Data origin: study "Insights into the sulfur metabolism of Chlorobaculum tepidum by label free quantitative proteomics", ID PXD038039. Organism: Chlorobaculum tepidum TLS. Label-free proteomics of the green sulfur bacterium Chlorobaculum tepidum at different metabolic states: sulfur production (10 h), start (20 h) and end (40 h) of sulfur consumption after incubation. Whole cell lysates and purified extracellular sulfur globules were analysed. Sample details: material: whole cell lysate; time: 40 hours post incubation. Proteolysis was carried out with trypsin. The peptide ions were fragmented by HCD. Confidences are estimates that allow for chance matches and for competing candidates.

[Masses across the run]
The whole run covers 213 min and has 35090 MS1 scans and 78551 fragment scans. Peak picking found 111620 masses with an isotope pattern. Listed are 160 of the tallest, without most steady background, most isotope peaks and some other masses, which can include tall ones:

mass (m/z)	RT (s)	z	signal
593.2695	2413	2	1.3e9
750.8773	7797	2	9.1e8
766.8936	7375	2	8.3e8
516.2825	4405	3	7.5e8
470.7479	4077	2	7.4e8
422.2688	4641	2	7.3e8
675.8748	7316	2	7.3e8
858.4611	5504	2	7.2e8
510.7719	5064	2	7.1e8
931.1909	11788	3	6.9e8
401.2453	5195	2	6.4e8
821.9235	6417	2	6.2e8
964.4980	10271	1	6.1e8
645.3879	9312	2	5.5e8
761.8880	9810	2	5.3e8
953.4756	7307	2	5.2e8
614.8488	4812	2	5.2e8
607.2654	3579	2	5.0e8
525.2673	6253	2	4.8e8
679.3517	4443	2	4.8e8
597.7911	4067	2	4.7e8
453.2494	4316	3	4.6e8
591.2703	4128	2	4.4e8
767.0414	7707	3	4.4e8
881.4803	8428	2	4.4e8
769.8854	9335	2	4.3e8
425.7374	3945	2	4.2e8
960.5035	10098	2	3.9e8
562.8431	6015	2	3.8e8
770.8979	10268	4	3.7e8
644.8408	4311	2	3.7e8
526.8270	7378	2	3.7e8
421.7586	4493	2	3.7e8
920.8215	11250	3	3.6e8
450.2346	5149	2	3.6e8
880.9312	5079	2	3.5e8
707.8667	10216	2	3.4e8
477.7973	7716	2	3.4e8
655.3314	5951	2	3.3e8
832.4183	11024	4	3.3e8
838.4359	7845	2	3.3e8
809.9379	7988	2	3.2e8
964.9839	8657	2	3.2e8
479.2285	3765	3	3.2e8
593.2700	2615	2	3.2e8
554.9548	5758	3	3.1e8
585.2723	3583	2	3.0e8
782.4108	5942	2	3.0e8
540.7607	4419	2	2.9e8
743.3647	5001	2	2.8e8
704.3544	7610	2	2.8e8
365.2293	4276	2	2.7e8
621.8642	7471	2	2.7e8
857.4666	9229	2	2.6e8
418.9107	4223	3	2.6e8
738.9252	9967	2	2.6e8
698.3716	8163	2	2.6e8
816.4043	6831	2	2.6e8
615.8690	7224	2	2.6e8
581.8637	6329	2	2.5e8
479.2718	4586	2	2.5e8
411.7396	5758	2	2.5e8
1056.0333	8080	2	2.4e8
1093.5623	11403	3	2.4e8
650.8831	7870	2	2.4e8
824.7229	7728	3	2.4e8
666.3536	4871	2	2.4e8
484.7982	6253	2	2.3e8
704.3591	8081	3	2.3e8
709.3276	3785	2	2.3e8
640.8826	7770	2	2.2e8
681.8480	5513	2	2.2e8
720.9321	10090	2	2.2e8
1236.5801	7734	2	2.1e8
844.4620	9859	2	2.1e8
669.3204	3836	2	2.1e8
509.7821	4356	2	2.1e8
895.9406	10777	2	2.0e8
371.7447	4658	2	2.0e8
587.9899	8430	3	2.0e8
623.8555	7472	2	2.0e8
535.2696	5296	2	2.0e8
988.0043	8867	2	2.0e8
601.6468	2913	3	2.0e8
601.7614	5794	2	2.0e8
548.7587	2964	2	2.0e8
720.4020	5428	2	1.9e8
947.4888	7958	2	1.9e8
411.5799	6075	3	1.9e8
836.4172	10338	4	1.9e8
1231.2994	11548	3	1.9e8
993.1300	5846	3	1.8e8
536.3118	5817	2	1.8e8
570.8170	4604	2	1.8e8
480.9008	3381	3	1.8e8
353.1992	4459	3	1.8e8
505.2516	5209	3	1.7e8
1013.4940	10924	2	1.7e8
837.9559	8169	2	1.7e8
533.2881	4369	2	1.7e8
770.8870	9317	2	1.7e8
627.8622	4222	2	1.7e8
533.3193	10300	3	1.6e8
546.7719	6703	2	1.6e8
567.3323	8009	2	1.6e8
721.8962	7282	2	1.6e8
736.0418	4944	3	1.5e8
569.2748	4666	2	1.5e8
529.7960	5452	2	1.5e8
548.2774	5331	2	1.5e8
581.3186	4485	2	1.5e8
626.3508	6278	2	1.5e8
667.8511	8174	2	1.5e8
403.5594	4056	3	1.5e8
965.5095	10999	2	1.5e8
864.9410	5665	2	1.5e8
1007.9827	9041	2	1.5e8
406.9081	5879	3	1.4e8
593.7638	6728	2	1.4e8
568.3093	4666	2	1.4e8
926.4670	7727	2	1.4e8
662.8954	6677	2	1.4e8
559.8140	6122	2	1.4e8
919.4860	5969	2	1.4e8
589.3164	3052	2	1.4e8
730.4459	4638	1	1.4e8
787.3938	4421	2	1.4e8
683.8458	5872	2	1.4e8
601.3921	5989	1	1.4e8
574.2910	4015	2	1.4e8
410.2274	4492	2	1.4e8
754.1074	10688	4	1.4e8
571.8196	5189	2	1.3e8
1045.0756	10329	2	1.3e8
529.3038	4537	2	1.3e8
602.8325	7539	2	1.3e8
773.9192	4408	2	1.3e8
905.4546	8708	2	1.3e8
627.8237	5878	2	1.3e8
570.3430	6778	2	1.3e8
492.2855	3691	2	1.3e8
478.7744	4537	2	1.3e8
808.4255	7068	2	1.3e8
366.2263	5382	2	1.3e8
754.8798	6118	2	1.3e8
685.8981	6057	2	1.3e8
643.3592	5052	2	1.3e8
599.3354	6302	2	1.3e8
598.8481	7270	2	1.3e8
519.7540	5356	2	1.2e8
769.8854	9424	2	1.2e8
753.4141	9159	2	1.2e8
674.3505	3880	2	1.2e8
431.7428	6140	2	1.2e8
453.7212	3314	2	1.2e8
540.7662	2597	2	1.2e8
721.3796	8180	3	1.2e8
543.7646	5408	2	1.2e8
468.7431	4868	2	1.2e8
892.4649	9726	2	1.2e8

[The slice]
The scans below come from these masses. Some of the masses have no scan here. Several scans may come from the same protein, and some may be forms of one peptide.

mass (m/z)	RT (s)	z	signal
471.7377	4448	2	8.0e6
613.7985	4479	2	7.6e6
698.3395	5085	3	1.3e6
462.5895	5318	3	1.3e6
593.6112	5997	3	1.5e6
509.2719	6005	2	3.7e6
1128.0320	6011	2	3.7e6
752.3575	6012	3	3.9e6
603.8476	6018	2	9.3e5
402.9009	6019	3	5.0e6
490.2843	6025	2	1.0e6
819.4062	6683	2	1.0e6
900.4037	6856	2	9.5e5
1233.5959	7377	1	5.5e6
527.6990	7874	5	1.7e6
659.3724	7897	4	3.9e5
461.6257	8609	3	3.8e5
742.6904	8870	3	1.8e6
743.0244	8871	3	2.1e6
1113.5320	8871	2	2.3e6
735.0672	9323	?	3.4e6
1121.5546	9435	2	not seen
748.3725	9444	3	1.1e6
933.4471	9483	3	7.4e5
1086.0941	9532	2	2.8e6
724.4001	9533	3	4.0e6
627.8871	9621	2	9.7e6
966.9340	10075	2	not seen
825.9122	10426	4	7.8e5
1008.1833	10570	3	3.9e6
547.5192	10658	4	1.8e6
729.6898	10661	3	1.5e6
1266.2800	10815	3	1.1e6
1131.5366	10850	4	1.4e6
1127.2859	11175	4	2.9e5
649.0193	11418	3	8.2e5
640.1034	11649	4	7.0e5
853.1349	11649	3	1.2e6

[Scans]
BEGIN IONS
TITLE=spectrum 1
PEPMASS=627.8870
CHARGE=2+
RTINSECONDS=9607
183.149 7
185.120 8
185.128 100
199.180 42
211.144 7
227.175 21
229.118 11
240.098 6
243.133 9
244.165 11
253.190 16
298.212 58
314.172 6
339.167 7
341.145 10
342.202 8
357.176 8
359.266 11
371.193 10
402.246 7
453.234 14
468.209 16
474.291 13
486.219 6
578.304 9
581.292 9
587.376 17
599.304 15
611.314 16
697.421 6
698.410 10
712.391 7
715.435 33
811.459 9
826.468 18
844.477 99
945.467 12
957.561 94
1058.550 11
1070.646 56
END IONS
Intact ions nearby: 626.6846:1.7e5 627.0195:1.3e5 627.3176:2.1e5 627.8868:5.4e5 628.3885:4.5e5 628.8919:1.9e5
Shortlist:
1. ALLLEQLDLVK: 99%
From: Peptidase, M16 family (CT1548, Q8KC77)
Ions assigned:
mz,ion
185.128,b2
199.180,int LL-CO
227.175,int LL
229.118,int LD
243.133,int LE
298.212,b3
342.202,int LDL
357.176,int QLD
359.266,y3
371.193,int LEQ
474.291,y4
486.219,int EQLD
587.376,y5
697.421,y6-H2O
698.410,y6-NH3
715.435,y6
826.468,y7-H2O
844.477,y7
957.561,y8
1070.646,y9

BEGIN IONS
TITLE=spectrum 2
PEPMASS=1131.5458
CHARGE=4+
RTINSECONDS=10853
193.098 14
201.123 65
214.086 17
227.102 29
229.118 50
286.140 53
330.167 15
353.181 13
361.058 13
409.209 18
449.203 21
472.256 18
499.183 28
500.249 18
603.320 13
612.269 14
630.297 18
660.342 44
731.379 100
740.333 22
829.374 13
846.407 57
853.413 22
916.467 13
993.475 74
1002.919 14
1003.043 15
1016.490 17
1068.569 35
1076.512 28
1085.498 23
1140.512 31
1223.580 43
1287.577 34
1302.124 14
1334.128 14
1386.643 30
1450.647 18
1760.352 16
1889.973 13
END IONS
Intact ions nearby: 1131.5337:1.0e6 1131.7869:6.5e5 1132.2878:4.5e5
Shortlist:
1. DIGYYDITPEISLNYVPNRENELYSLYFM(+15.99)FDAGSNLNR with an M+1 precursor: 45%
2. DIGYYDITPEISLNYVPN(+0.98)RENELYSLYFM(+15.99)FDAGSNLNR: 25%
3. DIGYYDITPEISLNYVPNREN(+0.98)ELYSLYFM(+15.99)FDAGSNLNR: 15%
The extra dalton could be deamidation or an isotope peak.
From: Peptidase, M16 family (CT1548, Q8KC77)
Ions assigned under the best match:
mz,ion
201.123,a2
227.102,int PE
229.118,b2
286.140,b3
330.167,int DIT
449.203,b4
499.183,int GYYD
603.320,y5
612.269,b5
660.342,y6
731.379,y7
740.333,int PNRENE
829.374,y8-NH3
846.407,y8
993.475,y9
1076.512,y10-CH4SO
1085.498,y18^2
1140.512,y10
1223.580,y11-CH4SO
1287.577,y11
1386.643,y12-CH4SO
1450.647,y12

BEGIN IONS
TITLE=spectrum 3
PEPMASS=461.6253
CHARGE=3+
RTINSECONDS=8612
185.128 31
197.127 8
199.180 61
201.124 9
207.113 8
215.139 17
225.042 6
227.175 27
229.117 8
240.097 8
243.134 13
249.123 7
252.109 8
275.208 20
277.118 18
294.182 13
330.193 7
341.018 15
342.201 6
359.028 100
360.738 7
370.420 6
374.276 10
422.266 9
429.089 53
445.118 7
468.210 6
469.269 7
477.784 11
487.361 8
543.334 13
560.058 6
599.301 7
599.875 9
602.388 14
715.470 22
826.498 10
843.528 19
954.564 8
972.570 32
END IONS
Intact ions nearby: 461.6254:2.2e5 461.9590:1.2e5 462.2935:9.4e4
Against scan 1, the neutral mass is about 128.09 Da heavier. The peaks in common include scan 1's b2. Shifted by that mass: scan 1's y3 to 487.361 (y4 here), y4 to 602.388 (y5 here), y5 to 715.470 (y6 here), y6 to 843.528 (y7 here), y7 to 972.570 (y8 here).
Shortlist:
1. ALLLEQLDLVKK: 99%
From: Peptidase, M16 family (CT1548, Q8KC77)
Ions assigned:
mz,ion
185.128,b2
275.208,y2
342.201,int LDL
374.276,y3
422.266,y7^2
477.784,y8-H2O^2
487.361,y4
543.334,y9^2
599.875,y10^2
602.388,y5
715.470,y6
826.498,y7-NH3
843.528,y7
954.564,y8-H2O
972.570,y8

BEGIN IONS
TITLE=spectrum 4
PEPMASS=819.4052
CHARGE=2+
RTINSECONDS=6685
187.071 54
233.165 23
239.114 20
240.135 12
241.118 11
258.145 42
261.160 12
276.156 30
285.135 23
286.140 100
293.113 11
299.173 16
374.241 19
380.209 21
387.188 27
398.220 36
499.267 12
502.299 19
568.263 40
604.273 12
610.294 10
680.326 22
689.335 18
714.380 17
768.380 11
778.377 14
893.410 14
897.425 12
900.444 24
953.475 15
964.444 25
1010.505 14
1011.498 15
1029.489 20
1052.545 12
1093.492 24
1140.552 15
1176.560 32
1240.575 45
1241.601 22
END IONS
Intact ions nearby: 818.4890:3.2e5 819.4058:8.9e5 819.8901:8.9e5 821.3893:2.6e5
Shortlist:
1. LFHTELETVYEEK: 99%
From: Peptidase, M16 family (CT1548, Q8KC77)
Ions assigned:
mz,ion
233.165,a2
239.114,int HT
258.145,y2-H2O
261.160,b2
276.156,y2
285.135,int FH
293.113,int YE
380.209,b3-H2O
387.188,y3-H2O
398.220,b3
499.267,b4
568.263,y4
610.294,b5-H2O
680.326,y11-H2O^2
689.335,y11^2
768.380,y6
897.425,y7
953.475,b8-H2O
1010.505,y8
1052.545,b9-H2O
Probable co-eluting peptide: DAVLFEADM(+15.99)EGANLK [z=2] - b2 187.071, b3 286.140, y3 374.241, y5 502.299, y7 778.377, y8 893.410, y9 964.444, y10 1093.492

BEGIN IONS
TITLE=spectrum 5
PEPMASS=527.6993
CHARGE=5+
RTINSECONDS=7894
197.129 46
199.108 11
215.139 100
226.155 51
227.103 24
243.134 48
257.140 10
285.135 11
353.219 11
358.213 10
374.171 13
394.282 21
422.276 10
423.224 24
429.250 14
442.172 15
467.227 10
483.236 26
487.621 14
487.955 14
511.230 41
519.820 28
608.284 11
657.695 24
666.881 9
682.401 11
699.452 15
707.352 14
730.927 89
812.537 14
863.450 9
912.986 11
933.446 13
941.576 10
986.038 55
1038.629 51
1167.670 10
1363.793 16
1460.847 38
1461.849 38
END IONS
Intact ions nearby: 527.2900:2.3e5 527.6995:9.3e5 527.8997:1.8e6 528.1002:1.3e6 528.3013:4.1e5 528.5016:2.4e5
Shortlist:
1. LEPKPVPEFHPPVEPEITRPVVK: 90%
From: Peptidase, M16 family (CT1548, Q8KC77)
Ions assigned:
mz,ion
197.129,int PV
199.108,int EP-CO
215.139,a2
226.155,int PK
227.103,int EP
243.134,b2
257.140,int FH-CO
285.135,int FH
374.171,int PEF
422.276,int PKPV
423.224,int PVPE
487.621,y13^3
487.955,y13^3 M+1
511.230,int PEFH
519.820,y9^2
608.284,int PEFHP
657.695,y17^3
682.401,y12^2
699.452,y6
707.352,int PVPEFH
730.927,y13^2
812.537,y7
941.576,y8
986.038,y17^2
1038.629,y9
1167.670,y10
1363.793,y12
1460.847,y13
1461.849,y13 M+1

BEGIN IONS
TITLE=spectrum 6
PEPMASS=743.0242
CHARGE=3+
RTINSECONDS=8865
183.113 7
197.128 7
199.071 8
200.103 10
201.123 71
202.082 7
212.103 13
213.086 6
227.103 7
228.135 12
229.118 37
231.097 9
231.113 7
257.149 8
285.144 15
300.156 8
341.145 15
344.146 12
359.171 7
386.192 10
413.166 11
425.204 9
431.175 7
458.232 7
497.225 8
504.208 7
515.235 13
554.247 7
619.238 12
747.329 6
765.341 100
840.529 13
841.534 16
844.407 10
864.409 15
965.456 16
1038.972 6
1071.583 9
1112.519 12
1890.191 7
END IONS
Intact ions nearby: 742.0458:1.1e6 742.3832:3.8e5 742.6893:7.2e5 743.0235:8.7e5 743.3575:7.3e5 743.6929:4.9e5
Shortlist:
1. DIDSISNVAAQFTVPNEYDK with an M+1 precursor: 99%
From: Peptidase, M16 family (CT1548, Q8KC77)
Ions assigned:
mz,ion
197.128,int VP
200.103,int AQ
201.123,a2
202.082,int SN
212.103,int PN
229.118,b2
341.145,int PNE
344.146,b3
413.166,b4-H2O
425.204,y3
431.175,b4
504.208,int PNEY
554.247,y4
619.238,int PNEYD
747.329,y6-H2O
765.341,y6
844.407,b8
864.409,y7
965.456,y8
1112.519,y9

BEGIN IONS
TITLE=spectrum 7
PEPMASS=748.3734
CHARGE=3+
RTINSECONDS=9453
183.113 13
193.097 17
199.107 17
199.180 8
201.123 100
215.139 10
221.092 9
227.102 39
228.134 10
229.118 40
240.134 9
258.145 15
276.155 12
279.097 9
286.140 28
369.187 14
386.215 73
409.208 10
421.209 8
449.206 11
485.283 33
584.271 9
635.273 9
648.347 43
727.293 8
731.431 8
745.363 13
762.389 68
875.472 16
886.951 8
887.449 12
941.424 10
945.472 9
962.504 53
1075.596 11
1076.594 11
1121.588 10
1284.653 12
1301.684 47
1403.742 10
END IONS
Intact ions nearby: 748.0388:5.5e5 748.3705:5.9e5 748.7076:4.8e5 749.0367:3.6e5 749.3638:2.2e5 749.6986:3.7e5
Shortlist:
1. DIGYYDITPEISLNYVPNR with an M+1 precursor: 99%
From: Peptidase, M16 family (CT1548, Q8KC77)
Ions assigned:
mz,ion
193.097,int GY-CO
199.107,int TP
201.123,a2
215.139,int IT
221.092,int GY
227.102,int PE
228.134,int LN
229.118,b2
258.145,a3
279.097,int YD
286.140,b3
369.187,y3-NH3
386.215,y3
421.209,a4
449.206,b4
485.283,y4
648.347,y5
727.293,b6
745.363,y6-NH3
762.389,y6
875.472,y7
941.424,b8
945.472,y8-NH3
962.504,y8
1075.596,y9
1076.594,y9 M+1
1284.653,y11-NH3
1301.684,y11

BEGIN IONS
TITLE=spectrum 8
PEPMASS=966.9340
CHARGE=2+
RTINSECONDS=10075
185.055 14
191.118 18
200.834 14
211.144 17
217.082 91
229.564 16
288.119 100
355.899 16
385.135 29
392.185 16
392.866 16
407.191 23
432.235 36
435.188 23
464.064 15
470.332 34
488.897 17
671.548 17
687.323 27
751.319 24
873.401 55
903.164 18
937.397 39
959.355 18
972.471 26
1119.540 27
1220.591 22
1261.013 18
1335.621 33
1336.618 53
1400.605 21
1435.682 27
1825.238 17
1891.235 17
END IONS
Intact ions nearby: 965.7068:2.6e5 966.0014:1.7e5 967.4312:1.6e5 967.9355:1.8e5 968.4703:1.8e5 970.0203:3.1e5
Shortlist:
1. SEAFVDTFVWGM(+15.99)DWAR: 90%
From: Peptidase, M16 family (CT1548, Q8KC77)
Ions assigned:
mz,ion
217.082,b2
288.119,b3
407.191,a4
432.235,y3
435.188,b4
687.323,y6-CH4SO
751.319,y6
873.401,y7-CH4SO
937.397,y7
972.471,y8-CH4SO
1119.540,y9-CH4SO
1220.591,y10-CH4SO

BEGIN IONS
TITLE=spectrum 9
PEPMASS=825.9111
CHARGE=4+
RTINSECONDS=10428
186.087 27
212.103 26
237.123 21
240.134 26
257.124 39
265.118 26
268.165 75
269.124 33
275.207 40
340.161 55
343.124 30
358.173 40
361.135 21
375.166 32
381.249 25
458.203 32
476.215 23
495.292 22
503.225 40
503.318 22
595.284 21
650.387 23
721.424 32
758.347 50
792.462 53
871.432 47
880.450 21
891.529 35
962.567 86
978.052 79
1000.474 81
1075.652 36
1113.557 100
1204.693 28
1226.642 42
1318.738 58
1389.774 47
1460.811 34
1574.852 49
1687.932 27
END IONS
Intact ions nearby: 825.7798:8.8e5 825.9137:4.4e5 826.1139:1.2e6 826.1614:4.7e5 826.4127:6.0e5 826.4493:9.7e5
Shortlist:
1. GTDSIGSIDYAKEHTELEKIIELYEQYR: 90%
From: Peptidase, M16 family (CT1548, Q8KC77)
Ions assigned:
mz,ion
343.124,b4-H2O
361.135,b4
595.284,y4
758.347,y5
871.432,y6
1000.474,y7
1113.557,y8
1226.642,y9
Probable co-eluting peptide: AGQTYPAVLNAANEIAVAAFLDKK [z=3] - b3 257.124, y2 275.207, b4 358.173, y4 503.318, y5 650.387, y6 721.424, y7 792.462, y8 891.529, y9 962.567, y10 1075.652, y11 1204.693, y12 1318.738, y13 1389.774, y14 1460.811, y15 1574.852, y16 1687.932

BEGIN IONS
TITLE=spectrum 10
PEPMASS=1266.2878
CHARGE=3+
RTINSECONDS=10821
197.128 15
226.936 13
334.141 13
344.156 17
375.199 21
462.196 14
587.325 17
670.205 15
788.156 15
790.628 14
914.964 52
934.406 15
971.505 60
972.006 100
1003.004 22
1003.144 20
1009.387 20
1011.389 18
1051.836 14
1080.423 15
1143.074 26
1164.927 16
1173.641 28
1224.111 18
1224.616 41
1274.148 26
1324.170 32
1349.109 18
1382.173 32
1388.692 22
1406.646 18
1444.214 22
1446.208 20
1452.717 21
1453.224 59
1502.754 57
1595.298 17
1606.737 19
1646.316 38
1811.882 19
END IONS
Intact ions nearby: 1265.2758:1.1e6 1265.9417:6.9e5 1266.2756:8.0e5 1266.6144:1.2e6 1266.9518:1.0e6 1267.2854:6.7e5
Shortlist:
1. GTNAYTWVEQTVYINDIPSNELDRWLTIEAER: 90%
From: Peptidase, M16 family (CT1548, Q8KC77)
Ions assigned:
mz,ion
344.156,b4
375.199,y3
587.325,y9^2
914.964,y15^2
971.505,y16^2
972.006,y16^2 M+1
1173.641,y9
1224.111,y20^2
1224.616,y20^2 M+1
1324.170,y22^2
1444.214,y24-NH3^2
1452.717,y24^2
1453.224,y24^2 M+1
1595.298,y26^2
1811.882,b31^2

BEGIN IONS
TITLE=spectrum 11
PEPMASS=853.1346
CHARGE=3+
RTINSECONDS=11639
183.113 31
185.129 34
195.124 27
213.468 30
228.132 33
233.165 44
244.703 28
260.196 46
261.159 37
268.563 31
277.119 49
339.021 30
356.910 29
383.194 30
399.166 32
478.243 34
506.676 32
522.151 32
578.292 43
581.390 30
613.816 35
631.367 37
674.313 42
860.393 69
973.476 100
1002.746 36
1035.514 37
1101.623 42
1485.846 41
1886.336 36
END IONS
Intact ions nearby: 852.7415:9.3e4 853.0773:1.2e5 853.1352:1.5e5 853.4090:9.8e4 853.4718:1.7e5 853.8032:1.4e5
Shortlist:
1. KGEFPDWLVTAVINDLKLEELK: 90%
From: Peptidase, M16 family (CT1548, Q8KC77)
Ions assigned:
mz,ion
195.124,y3^2
228.132,int IN
260.196,y2
277.119,int EF
399.166,int PDW
478.243,b8-H2O^2
578.292,b10-H2O^2
613.816,b11-H2O^2
631.367,y5
674.313,b6
860.393,b7
973.476,b8
1101.623,y9
1485.846,y13

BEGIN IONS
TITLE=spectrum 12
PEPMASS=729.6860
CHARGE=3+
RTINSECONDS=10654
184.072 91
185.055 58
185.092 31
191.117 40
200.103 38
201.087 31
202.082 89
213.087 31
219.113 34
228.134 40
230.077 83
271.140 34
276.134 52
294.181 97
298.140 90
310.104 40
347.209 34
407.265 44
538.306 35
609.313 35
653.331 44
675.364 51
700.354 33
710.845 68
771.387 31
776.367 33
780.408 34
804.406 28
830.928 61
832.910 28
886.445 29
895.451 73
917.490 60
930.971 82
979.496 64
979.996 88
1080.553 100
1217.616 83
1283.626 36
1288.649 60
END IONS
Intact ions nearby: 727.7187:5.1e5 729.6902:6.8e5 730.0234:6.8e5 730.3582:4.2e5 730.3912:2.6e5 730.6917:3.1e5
Shortlist:
1. NDPAETTGLAHYLEHMLFK: 99%
From: Peptidase, M16 family (CT1548, Q8KC77)
Ions assigned:
mz,ion
185.092,int DP-CO
201.087,int AE
202.082,a2
213.087,int DP
230.077,b2
294.181,y2
298.140,int PAE
310.104,b3-NH3
407.265,y3
538.306,y4
609.313,y9^2
653.331,y17^3
675.364,y5
780.408,y13^2
804.406,y6
830.928,y14^2
886.445,y15-H2O^2
895.451,y15^2
917.490,y7
930.971,y16^2
979.496,y17^2
979.996,y17^2 M+1
1080.553,y8
1217.616,y9
1288.649,y10

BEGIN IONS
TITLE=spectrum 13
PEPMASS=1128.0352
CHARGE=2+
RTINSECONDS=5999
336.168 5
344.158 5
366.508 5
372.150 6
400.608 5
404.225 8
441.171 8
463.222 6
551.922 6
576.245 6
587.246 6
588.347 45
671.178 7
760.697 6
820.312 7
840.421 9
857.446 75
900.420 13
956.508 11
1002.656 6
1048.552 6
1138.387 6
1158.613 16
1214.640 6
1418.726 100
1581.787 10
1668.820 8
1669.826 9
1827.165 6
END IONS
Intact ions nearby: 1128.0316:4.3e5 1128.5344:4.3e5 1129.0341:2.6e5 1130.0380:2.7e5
Shortlist:
1. TNQNESYPYTTVPGDALQTR: 90%
From: Peptidase, M16 family (CT1548, Q8KC77)
Ions assigned:
mz,ion
344.158,b3
372.150,int QNE
404.225,y3
441.171,b4-NH3
463.222,int PYTT
587.246,b5
588.347,y5
820.312,b7-NH3
840.421,y8-NH3
857.446,y8
956.508,y9
1158.613,y11
1418.726,y13
1581.787,y14
1668.820,y15
1669.826,y15 M+1

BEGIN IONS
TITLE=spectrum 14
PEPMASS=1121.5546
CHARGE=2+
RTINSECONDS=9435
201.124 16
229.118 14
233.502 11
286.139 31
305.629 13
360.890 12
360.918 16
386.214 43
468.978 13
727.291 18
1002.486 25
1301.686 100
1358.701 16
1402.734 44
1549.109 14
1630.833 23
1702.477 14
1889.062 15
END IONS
Shortlist:
1. DIGYYDITPEISLNYVPNR: 90%
From: Peptidase, M16 family (CT1548, Q8KC77)
Ions assigned:
mz,ion
201.124,a2
229.118,b2
286.139,b3
386.214,y3
727.291,b6
1301.686,y11
1402.734,y12
1630.833,y14

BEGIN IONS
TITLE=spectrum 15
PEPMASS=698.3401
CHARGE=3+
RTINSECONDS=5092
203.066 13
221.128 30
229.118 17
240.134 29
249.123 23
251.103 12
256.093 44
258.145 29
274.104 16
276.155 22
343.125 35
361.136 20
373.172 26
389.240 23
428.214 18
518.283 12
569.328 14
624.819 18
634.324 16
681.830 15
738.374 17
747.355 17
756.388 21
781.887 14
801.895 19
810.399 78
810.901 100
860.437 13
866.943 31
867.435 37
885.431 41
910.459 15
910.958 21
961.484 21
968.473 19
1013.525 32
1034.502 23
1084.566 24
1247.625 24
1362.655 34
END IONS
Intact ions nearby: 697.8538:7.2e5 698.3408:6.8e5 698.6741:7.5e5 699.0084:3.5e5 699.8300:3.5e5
Shortlist:
1. GTDSIGSIDYAKEHTELEK: 99%
From: Peptidase, M16 family (CT1548, Q8KC77)
Ions assigned:
mz,ion
203.066,int DS
229.118,int ID
256.093,b3-H2O
258.145,y2-H2O
274.104,b3
276.155,y2
343.125,b4-H2O
361.136,b4
373.172,int DSIG
389.240,y3
518.283,y4
681.830,y11^2
738.374,y12^2
756.388,y6
781.887,y13^2
810.399,y14^2
810.901,y14^2 M+1
866.943,y15^2
885.431,y7
910.459,y16^2
910.958,y16^2 M+1
1013.525,y8
1084.566,y9
1247.625,y10
1362.655,y11

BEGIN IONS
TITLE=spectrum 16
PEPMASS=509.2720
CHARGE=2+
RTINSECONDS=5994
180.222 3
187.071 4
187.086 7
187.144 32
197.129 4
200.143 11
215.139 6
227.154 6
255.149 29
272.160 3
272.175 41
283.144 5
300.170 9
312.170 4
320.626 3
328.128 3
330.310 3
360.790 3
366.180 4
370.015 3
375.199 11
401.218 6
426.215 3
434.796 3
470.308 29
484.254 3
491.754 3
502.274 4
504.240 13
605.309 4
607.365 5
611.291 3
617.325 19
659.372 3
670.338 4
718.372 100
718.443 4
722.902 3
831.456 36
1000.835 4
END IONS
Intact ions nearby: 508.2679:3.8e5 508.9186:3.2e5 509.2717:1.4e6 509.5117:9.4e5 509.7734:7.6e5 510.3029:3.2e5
Shortlist:
1. WLTIEAER: 99%
From: Peptidase, M16 family (CT1548, Q8KC77)
Ions assigned:
mz,ion
187.144,int LT-CO
197.129,int LT-H2O
215.139,int LT
272.175,a2
300.170,b2
375.199,y3
401.218,b3
504.240,y4
617.325,y5
718.372,y6
831.456,y7

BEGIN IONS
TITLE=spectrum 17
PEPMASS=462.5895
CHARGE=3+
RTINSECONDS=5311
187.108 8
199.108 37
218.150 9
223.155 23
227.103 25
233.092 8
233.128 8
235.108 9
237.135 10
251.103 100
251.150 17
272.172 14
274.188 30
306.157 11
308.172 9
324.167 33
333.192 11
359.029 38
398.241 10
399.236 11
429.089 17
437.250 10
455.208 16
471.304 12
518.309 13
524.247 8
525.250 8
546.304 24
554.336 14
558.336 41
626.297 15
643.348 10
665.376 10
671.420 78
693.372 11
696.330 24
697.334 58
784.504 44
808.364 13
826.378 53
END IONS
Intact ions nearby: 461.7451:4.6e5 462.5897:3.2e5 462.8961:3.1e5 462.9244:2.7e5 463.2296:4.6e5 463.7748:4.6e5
Shortlist:
1. DYSVHILSAKPR: 99%
From: Peptidase, M16 family (CT1548, Q8KC77)
Ions assigned:
mz,ion
251.103,a2
272.172,y2
306.157,int SVH-H2O
324.167,int SVH
437.250,int SVHI
471.304,y4
554.336,y10^2
558.336,y5
671.420,y6
697.334,b6-H2O
784.504,y7

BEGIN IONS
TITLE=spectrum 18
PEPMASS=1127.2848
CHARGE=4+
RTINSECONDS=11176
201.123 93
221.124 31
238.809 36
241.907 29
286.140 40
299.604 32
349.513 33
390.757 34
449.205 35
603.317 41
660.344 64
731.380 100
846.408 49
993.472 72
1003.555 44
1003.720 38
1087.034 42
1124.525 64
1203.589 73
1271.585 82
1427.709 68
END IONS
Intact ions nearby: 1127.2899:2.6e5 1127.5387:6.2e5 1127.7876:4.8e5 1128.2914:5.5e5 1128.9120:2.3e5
Shortlist:
1. DIGYYDITPEISLNYVPNRENELYSLYFMFDAGSNLNR: 60%
From: Peptidase, M16 family (CT1548, Q8KC77), if the peptide is right
Ions assigned:
mz,ion
201.123,a2
286.140,b3
449.205,b4
603.317,y5
660.344,y6
731.380,y7
846.408,y8
993.472,y9
1124.525,y10
1271.585,y11

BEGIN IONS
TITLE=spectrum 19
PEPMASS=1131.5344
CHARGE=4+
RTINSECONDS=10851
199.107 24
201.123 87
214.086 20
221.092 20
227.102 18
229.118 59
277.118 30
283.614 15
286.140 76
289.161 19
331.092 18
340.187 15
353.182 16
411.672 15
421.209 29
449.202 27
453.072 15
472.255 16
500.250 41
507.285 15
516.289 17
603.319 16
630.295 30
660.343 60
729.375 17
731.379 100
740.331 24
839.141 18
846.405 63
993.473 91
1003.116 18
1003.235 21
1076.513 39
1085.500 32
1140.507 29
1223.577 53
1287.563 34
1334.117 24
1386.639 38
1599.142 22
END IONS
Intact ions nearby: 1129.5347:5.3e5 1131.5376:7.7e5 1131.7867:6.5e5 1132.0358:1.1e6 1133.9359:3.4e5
Shortlist:
1. DIGYYDITPEISLNYVPN(+0.98)RENELYSLYFM(+15.99)FDAGSNLNR: 35%
2. DIGYYDITPEISLNYVPNRENELYSLYFM(+15.99)FDAGSNLNR with an M+1 precursor: 30%
3. DIGYYDITPEISLNYVPNREN(+0.98)ELYSLYFM(+15.99)FDAGSNLNR: 20%
The extra dalton could be deamidation or an isotope peak.
From: Peptidase, M16 family (CT1548, Q8KC77)
Ions assigned under the best match:
mz,ion
199.107,int TP
201.123,a2
221.092,int GY
227.102,int PE
229.118,b2
286.140,b3
289.161,y2
340.187,int PEI
421.209,a4
449.202,b4
516.289,y4
603.319,y5
660.343,y6
731.379,y7
846.405,y8
993.473,y9
1076.513,y10-CH4SO
1085.500,y18^2
1140.507,y10
1223.577,y11-CH4SO
1334.117,y22^2
1386.639,y12-CH4SO

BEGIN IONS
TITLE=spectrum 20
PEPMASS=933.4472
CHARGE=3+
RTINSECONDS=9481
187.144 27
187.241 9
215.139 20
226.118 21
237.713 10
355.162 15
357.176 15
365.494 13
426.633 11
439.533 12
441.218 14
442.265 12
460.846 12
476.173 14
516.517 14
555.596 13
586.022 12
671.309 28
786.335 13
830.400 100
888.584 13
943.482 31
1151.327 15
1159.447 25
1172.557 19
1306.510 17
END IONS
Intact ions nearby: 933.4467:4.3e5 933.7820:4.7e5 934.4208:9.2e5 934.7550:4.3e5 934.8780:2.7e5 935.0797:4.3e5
Shortlist:
1. GTNAYTWVEQTVYINDIPSNELDR: 60%
From: Peptidase, M16 family (CT1548, Q8KC77), if the peptide is right
Ions assigned:
mz,ion
357.176,int VEQ
830.400,y7
943.482,y8
1172.557,y10
Probable co-eluting peptide: TIFM(+15.99)SGFPQEINLFDEEDTEHER [z=3] - b2 215.139, y3 441.218, y5 671.309, y6 786.335, y9 1159.447, y10 1306.510

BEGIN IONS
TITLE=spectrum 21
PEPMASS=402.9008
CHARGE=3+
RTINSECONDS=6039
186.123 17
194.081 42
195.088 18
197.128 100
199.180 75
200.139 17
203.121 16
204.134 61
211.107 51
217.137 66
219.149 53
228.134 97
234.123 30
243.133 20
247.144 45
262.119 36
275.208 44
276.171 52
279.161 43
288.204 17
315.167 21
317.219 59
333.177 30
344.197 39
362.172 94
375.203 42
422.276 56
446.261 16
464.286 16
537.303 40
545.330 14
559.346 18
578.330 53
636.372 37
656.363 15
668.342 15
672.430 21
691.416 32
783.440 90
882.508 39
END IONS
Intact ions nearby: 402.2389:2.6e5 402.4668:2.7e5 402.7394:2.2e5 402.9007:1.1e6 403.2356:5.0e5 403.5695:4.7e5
Shortlist:
1. VQPVFVDFKK: 99%
From: Peptidase, M16 family (CT1548, Q8KC77)
Ions assigned:
mz,ion
200.139,a2
211.107,b2-NH3
228.134,b2
275.208,y2
344.197,int PVF
362.172,int FVD
422.276,y3
537.303,y4
636.372,y5
783.440,y6
882.508,y7

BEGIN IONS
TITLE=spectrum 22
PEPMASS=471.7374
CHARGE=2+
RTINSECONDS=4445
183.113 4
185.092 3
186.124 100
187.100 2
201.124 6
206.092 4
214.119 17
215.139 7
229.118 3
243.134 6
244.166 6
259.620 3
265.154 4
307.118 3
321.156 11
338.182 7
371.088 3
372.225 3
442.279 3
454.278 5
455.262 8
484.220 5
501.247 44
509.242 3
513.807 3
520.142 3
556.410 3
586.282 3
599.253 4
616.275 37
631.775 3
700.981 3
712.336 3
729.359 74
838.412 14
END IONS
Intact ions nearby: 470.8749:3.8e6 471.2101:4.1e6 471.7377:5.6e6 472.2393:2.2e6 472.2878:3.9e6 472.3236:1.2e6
Shortlist:
1. NVIDYYR: 99%
From: Peptidase, M16 family (CT1548, Q8KC77)
Ions assigned:
mz,ion
186.124,a2
201.124,int ID-CO
214.119,b2
229.118,int ID
321.156,y2-NH3
338.182,y2
484.220,y3-NH3
501.247,y3
599.253,y4-NH3
616.275,y4
712.336,y5-NH3
729.359,y5

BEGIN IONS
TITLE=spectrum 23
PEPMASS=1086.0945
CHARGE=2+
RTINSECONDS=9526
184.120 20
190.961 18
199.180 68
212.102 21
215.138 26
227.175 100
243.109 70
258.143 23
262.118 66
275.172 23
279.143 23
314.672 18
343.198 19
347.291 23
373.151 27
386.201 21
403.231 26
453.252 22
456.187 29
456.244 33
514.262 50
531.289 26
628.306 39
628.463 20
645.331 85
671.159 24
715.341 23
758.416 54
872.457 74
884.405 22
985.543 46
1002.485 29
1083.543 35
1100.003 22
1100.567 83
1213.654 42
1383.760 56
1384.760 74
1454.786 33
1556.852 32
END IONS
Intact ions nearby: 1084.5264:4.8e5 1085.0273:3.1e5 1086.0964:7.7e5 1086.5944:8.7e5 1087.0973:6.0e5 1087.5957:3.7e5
Shortlist:
1. ILFNQTAGLIDLNLNQQQK: 99%
From: Peptidase, M16 family (CT1548, Q8KC77)
Ions assigned:
mz,ion
199.180,a2
227.175,b2
243.109,int NQ
258.143,y2-NH3
262.118,int FN
275.172,y2
343.198,int TAGL
386.201,y3-NH3
403.231,y3
456.244,int IDLN
514.262,y4-NH3
531.289,y4
628.306,y5-NH3
645.331,y5
758.416,y6
872.457,y7
985.543,y8
1083.543,y9-NH3
1100.567,y9
1213.654,y10
1383.760,y12
1384.760,y12 M+1
1454.786,y13

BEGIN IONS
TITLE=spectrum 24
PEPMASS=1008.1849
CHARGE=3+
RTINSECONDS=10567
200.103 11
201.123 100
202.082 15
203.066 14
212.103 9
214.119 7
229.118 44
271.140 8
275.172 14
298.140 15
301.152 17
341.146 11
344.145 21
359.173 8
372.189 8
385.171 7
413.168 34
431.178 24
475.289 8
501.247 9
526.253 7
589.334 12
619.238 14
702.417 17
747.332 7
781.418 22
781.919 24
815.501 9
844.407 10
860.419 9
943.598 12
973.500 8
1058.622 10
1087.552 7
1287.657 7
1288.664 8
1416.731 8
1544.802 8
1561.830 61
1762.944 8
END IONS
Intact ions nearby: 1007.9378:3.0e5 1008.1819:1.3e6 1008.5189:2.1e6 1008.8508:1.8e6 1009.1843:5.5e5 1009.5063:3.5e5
Shortlist:
1. DIDSISNVAAQFTVPNEYDKLLNSIGAK: 90%
From: Peptidase, M16 family (CT1548, Q8KC77)
Ions assigned:
mz,ion
200.103,int AQ
201.123,a2
202.082,int SN
203.066,int DS
212.103,int PN
214.119,int NV
229.118,b2
271.140,int AAQ
275.172,y3
301.152,int SNV
341.146,int PNE
344.145,b3
372.189,int SNVA
413.168,b4-H2O
431.178,b4
475.289,y5
526.253,b5-H2O
589.334,y6
619.238,int PNEYD
702.417,y7
747.332,int PNEYDK
781.418,y14^2
781.919,y14^2 M+1
815.501,y8
844.407,b8
943.598,y9
1058.622,y10
1544.802,y14-NH3
1561.830,y14

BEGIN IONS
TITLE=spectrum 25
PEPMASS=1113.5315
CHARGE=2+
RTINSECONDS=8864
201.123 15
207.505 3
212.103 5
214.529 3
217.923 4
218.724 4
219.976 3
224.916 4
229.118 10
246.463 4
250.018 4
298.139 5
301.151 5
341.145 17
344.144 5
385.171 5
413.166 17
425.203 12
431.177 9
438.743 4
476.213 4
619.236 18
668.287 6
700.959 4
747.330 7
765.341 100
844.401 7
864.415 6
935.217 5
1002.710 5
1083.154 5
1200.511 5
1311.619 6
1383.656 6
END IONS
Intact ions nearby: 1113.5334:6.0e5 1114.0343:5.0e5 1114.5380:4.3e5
Relative to scan 24, this peptide measures about 796.48 Da lighter. Shared peaks include that scan's b2, b3, b4 and b8. Moved by the same mass: scan 24's y14 to 765.341 (y6 here).
Shortlist:
1. DIDSISNVAAQFTVPNEYDK: 90%
From: Peptidase, M16 family (CT1548, Q8KC77)
Ions assigned:
mz,ion
201.123,a2
212.103,int PN
229.118,b2
301.151,int SNV
341.145,int PNE
344.144,b3
413.166,b4-H2O
425.203,y3
431.177,b4
619.236,int PNEYD
668.287,y5
747.330,y6-H2O
765.341,y6
844.401,b8
864.415,y7
1311.619,y11

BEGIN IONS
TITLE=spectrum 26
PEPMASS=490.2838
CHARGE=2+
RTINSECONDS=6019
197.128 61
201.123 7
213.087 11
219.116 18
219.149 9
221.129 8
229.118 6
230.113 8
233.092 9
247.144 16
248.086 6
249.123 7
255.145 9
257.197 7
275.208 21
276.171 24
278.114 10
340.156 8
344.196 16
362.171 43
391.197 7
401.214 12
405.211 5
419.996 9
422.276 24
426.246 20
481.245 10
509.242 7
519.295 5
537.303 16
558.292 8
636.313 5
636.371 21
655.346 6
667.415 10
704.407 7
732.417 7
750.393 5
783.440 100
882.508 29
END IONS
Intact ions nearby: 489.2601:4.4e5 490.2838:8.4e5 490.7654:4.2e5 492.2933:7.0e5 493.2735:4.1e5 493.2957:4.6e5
Relative to scan 21, this peptide measures about 227.13 Da lighter. Recurring here: scan 21's y2, y3, y4, y5, y6 and y7.
Shortlist:
1. PVFVDFKK: 99%
From: Peptidase, M16 family (CT1548, Q8KC77)
Ions assigned:
mz,ion
197.128,b2
219.149,int VF-CO
247.144,int VF
257.197,y2-H2O
275.208,y2
276.171,int FK
344.196,b3
362.171,int FVD
391.197,int DFK
422.276,y3
509.242,int FVDF
519.295,y4-H2O
537.303,y4
558.292,b5
636.371,y5
783.440,y6
882.508,y7

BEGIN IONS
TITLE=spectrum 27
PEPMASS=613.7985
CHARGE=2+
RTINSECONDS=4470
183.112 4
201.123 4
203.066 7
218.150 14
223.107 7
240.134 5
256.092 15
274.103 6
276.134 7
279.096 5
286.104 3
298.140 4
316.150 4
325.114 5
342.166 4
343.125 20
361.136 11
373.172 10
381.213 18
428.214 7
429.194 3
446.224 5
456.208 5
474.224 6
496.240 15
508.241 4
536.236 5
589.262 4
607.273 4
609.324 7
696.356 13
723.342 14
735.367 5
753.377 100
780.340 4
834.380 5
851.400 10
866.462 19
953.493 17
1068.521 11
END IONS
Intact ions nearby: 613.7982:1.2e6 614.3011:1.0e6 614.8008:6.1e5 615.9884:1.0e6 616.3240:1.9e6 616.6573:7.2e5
Compared with scan 15, the neutral mass is about 866.42 Da lighter. Recurring here: scan 15's b3 and b4. Shifted by that mass: scan 15's y9 to 218.150 (y2 here), y10 to 381.213 (y3 here), y11 to 496.240 (y4 here).
Shortlist:
1. GTDSIGSIDYAK: 99%
From: Peptidase, M16 family (CT1548, Q8KC77)
Ions assigned:
mz,ion
201.123,y2-NH3
203.066,int DS
218.150,y2
256.092,b3-H2O
274.103,b3
279.096,int DY
298.140,int DSI-H2O
316.150,int DSI
343.125,b4-H2O
361.136,b4
373.172,int DSIG
381.213,y3
446.224,a5
456.208,b5-H2O
474.224,b5
496.240,y4
609.324,y5
696.356,y6
735.367,y7-H2O
753.377,y7
866.462,y8
953.493,y9
1068.521,y10

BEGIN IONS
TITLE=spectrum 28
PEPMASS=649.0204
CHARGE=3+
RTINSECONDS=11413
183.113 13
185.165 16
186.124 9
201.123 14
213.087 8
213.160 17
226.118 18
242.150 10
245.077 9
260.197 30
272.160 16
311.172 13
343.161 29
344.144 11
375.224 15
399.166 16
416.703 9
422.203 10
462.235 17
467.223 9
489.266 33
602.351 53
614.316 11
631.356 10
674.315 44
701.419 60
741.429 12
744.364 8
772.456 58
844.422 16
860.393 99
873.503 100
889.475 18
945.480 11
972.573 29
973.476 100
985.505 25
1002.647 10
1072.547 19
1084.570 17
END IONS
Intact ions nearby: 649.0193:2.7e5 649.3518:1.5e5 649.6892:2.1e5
Compared with scan 11, this peptide measures about 612.34 Da lighter. The peaks in common include scan 11's b6, b7, b8 and y2. Moved by the same mass: scan 11's y13 to 873.503 (y8 here).
Shortlist:
1. KGEFPDWLVTAVINDLK: 99%
From: Peptidase, M16 family (CT1548, Q8KC77)
Ions assigned:
mz,ion
183.113,int VT-H2O
185.165,int LV-CO
186.124,b2
201.123,int VT
213.087,int PD
213.160,int LV
260.197,y2
272.160,int VTA
343.161,int IND
375.224,y3
399.166,int PDW
462.235,b4
489.266,y4
602.351,y5
674.315,b6
701.419,y6
772.456,y7
860.393,b7
873.503,y8
945.480,a8
972.573,y9
973.476,b8
1072.547,b9

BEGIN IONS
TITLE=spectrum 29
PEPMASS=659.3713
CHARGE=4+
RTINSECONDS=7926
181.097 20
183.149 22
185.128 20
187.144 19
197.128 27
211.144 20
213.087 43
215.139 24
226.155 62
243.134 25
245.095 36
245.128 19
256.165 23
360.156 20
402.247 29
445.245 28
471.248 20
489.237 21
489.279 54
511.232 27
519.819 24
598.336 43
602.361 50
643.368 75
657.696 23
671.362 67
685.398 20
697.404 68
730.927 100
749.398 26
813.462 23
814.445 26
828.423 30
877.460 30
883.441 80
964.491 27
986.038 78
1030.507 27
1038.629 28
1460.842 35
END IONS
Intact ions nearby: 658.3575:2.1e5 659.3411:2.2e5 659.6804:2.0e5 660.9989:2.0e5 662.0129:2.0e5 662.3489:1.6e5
Same neutral mass as scan 5, at another charge. The peaks in common include that scan's b2, y9, y9^2, y13, y13^2, y17^2 and y17^3.
Shortlist:
1. LEPKPVPEFHPPVEPEITRPVVK: 60%
From: Peptidase, M16 family (CT1548, Q8KC77), if the peptide is right
Ions assigned:
mz,ion
215.139,a2
243.134,b2
511.232,int PEFH
519.819,y9^2
657.696,y17^3
730.927,y13^2
986.038,y17^2
1038.629,y9
1460.842,y13
Probable co-eluting peptide: VTHLFVPM(+15.99)ASGAM(+15.99)ISGIGR [z=3] - y4 402.247, y5 489.279, b5 598.336, y6 602.361, b6 697.404, y7 749.398, y9 877.460, y10 964.491

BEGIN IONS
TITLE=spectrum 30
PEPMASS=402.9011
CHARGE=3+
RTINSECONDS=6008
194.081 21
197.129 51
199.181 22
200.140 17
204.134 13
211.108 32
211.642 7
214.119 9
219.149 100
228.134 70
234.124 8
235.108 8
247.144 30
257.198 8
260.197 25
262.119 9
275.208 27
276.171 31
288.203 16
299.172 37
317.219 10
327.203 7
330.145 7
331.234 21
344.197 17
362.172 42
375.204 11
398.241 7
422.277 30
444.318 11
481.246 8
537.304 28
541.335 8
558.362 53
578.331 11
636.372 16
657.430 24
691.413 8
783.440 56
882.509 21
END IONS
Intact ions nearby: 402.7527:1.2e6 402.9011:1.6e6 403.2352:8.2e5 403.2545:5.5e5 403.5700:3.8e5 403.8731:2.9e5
Same precursor as scan 21. Recurring here: that scan's b2, y2, y3, y4, y5, y6 and y7.
Shortlist:
1. VQPVFVDFKK: 99%
From: Peptidase, M16 family (CT1548, Q8KC77)
Ions assigned:
mz,ion
200.140,a2
211.108,b2-NH3
211.642,y3^2
228.134,b2
257.198,y2-H2O
275.208,y2
344.197,int PVF
362.172,int FVD
422.277,y3
537.304,y4
636.372,y5
783.440,y6
882.509,y7
Probable co-eluting peptide: FVNLALK [z=2] - b2 247.144, y2 260.197, y3 331.234, y4 444.318, y5 558.362, y6 657.430

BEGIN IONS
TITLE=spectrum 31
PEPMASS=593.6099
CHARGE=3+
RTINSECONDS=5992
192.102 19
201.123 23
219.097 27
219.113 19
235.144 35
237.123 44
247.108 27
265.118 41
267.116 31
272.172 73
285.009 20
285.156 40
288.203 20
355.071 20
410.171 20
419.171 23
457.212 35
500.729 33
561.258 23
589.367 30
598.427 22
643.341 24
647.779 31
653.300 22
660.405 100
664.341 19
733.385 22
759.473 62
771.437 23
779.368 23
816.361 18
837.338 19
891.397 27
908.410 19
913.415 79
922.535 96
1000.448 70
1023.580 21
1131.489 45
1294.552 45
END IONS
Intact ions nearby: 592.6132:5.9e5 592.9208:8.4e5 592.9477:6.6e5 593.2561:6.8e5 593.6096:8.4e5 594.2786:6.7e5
Shortlist:
1. NGLTVYMSPYHDEPR: 99%
From: Peptidase, M16 family (CT1548, Q8KC77)
Ions assigned:
mz,ion
272.172,y2
285.156,b3
457.212,y7^2
500.729,y8^2
647.779,y10^2
653.300,y5
779.368,b7
816.361,y6
913.415,y7
1000.448,y8
1131.489,y9
1294.552,y10
Probable co-eluting peptide: YTYVASTIIR [z=2] - b2 265.118, y2 288.203, y5 589.367, y6 660.405, y7 759.473, y8 922.535, y9 1023.580

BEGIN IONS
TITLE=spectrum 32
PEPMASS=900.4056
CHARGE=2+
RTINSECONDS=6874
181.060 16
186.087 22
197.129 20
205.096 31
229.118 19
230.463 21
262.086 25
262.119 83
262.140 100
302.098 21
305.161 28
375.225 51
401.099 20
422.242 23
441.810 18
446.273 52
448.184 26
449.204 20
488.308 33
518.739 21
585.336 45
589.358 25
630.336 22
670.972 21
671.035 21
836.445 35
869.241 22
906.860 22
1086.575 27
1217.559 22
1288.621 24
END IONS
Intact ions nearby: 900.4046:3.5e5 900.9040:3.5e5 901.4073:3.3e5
Shortlist:
1. FGGADSDDADM(+15.99)LTLIDK: 90%
From: Peptidase, M16 family (CT1548, Q8KC77)
Ions assigned:
mz,ion
186.087,int GGA
205.096,b2
262.119,b3
262.140,y2
302.098,int DDA
375.225,y3
448.184,b5
488.308,y4
589.358,y5
1086.575,y10-CH4SO
1288.621,y12-CH4SO

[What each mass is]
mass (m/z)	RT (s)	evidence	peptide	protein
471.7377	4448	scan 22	NVIDYYR	Peptidase, M16 family (Q8KC77)
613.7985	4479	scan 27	GTDSIGSIDYAK	Peptidase, M16 family (Q8KC77)
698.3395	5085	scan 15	GTDSIGSIDYAKEHTELEK	Peptidase, M16 family (Q8KC77)
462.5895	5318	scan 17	DYSVHILSAKPR	Peptidase, M16 family (Q8KC77)
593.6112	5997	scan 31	NGLTVYMSPYHDEPR	Peptidase, M16 family (Q8KC77)
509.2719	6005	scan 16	WLTIEAER	Peptidase, M16 family (Q8KC77)
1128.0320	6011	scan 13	TNQNESYPYTTVPGDALQTR	Peptidase, M16 family (Q8KC77)
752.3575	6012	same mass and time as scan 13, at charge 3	TNQNESYPYTTVPGDALQTR	Peptidase, M16 family (Q8KC77)
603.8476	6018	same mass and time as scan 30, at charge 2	VQPVFVDFKK	Peptidase, M16 family (Q8KC77)
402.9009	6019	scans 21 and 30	VQPVFVDFKK	Peptidase, M16 family (Q8KC77)
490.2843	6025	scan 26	PVFVDFKK	Peptidase, M16 family (Q8KC77)
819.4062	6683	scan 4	LFHTELETVYEEK	Peptidase, M16 family (Q8KC77)
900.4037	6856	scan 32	FGGADSDDADM(+15.99)LTLIDK	Peptidase, M16 family (Q8KC77)
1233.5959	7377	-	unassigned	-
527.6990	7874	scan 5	LEPKPVPEFHPPVEPEITRPVVK	Peptidase, M16 family (Q8KC77)
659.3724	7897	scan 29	LEPKPVPEFHPPVEPEITRPVVK (uncertain)	Peptidase, M16 family (Q8KC77), if the peptide is right
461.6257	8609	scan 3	ALLLEQLDLVKK	Peptidase, M16 family (Q8KC77)
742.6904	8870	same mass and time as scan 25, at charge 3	DIDSISNVAAQFTVPNEYDK	Peptidase, M16 family (Q8KC77)
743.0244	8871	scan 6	DIDSISNVAAQFTVPNEYDK with an M+1 precursor	Peptidase, M16 family (Q8KC77)
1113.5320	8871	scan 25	DIDSISNVAAQFTVPNEYDK	Peptidase, M16 family (Q8KC77)
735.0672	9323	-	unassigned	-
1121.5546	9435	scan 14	DIGYYDITPEISLNYVPNR	Peptidase, M16 family (Q8KC77)
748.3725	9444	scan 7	DIGYYDITPEISLNYVPNR with an M+1 precursor	Peptidase, M16 family (Q8KC77)
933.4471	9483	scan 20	GTNAYTWVEQTVYINDIPSNELDR (uncertain)	Peptidase, M16 family (Q8KC77), if the peptide is right
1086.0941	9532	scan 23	ILFNQTAGLIDLNLNQQQK	Peptidase, M16 family (Q8KC77)
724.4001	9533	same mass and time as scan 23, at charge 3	ILFNQTAGLIDLNLNQQQK	Peptidase, M16 family (Q8KC77)
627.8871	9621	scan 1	ALLLEQLDLVK	Peptidase, M16 family (Q8KC77)
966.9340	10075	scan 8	SEAFVDTFVWGM(+15.99)DWAR	Peptidase, M16 family (Q8KC77)
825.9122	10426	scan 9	GTDSIGSIDYAKEHTELEKIIELYEQYR	Peptidase, M16 family (Q8KC77)
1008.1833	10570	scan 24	DIDSISNVAAQFTVPNEYDKLLNSIGAK	Peptidase, M16 family (Q8KC77)
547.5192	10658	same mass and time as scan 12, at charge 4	NDPAETTGLAHYLEHMLFK	Peptidase, M16 family (Q8KC77)
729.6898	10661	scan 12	NDPAETTGLAHYLEHMLFK	Peptidase, M16 family (Q8KC77)
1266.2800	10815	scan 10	GTNAYTWVEQTVYINDIPSNELDRWLTIEAER	Peptidase, M16 family (Q8KC77)
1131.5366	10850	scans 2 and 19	DIGYYDITPEISLNYVPNRENELYSLYFM(+15.99)FDAGSNLNR with an M+1 precursor (uncertain)	Peptidase, M16 family (Q8KC77)
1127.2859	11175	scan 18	DIGYYDITPEISLNYVPNRENELYSLYFMFDAGSNLNR (uncertain)	Peptidase, M16 family (Q8KC77), if the peptide is right
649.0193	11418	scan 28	KGEFPDWLVTAVINDLK	Peptidase, M16 family (Q8KC77)
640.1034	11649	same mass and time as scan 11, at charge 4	KGEFPDWLVTAVINDLKLEELK	Peptidase, M16 family (Q8KC77)
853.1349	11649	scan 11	KGEFPDWLVTAVINDLKLEELK	Peptidase, M16 family (Q8KC77)

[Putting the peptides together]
- Scans 1, 2, 3, 4, 5, 6, 7, 8, 9, 10, 11, 12, 13, 14, 15, 16, 17, 19, 21, 22, 23, 24, 25, 26, 27, 28, 30, 31 and 32: 25 peptides of Peptidase, M16 family (CT1548, Q8KC77). These scans cover residues 6-25, 31-45, 58-104, 118-177, 185-197, 241-247, 279-301, 317-352, 365-376, 386-418, 427-442 and 516-563 of its 955 residues. Scans 18, 20 and 29 may belong here too.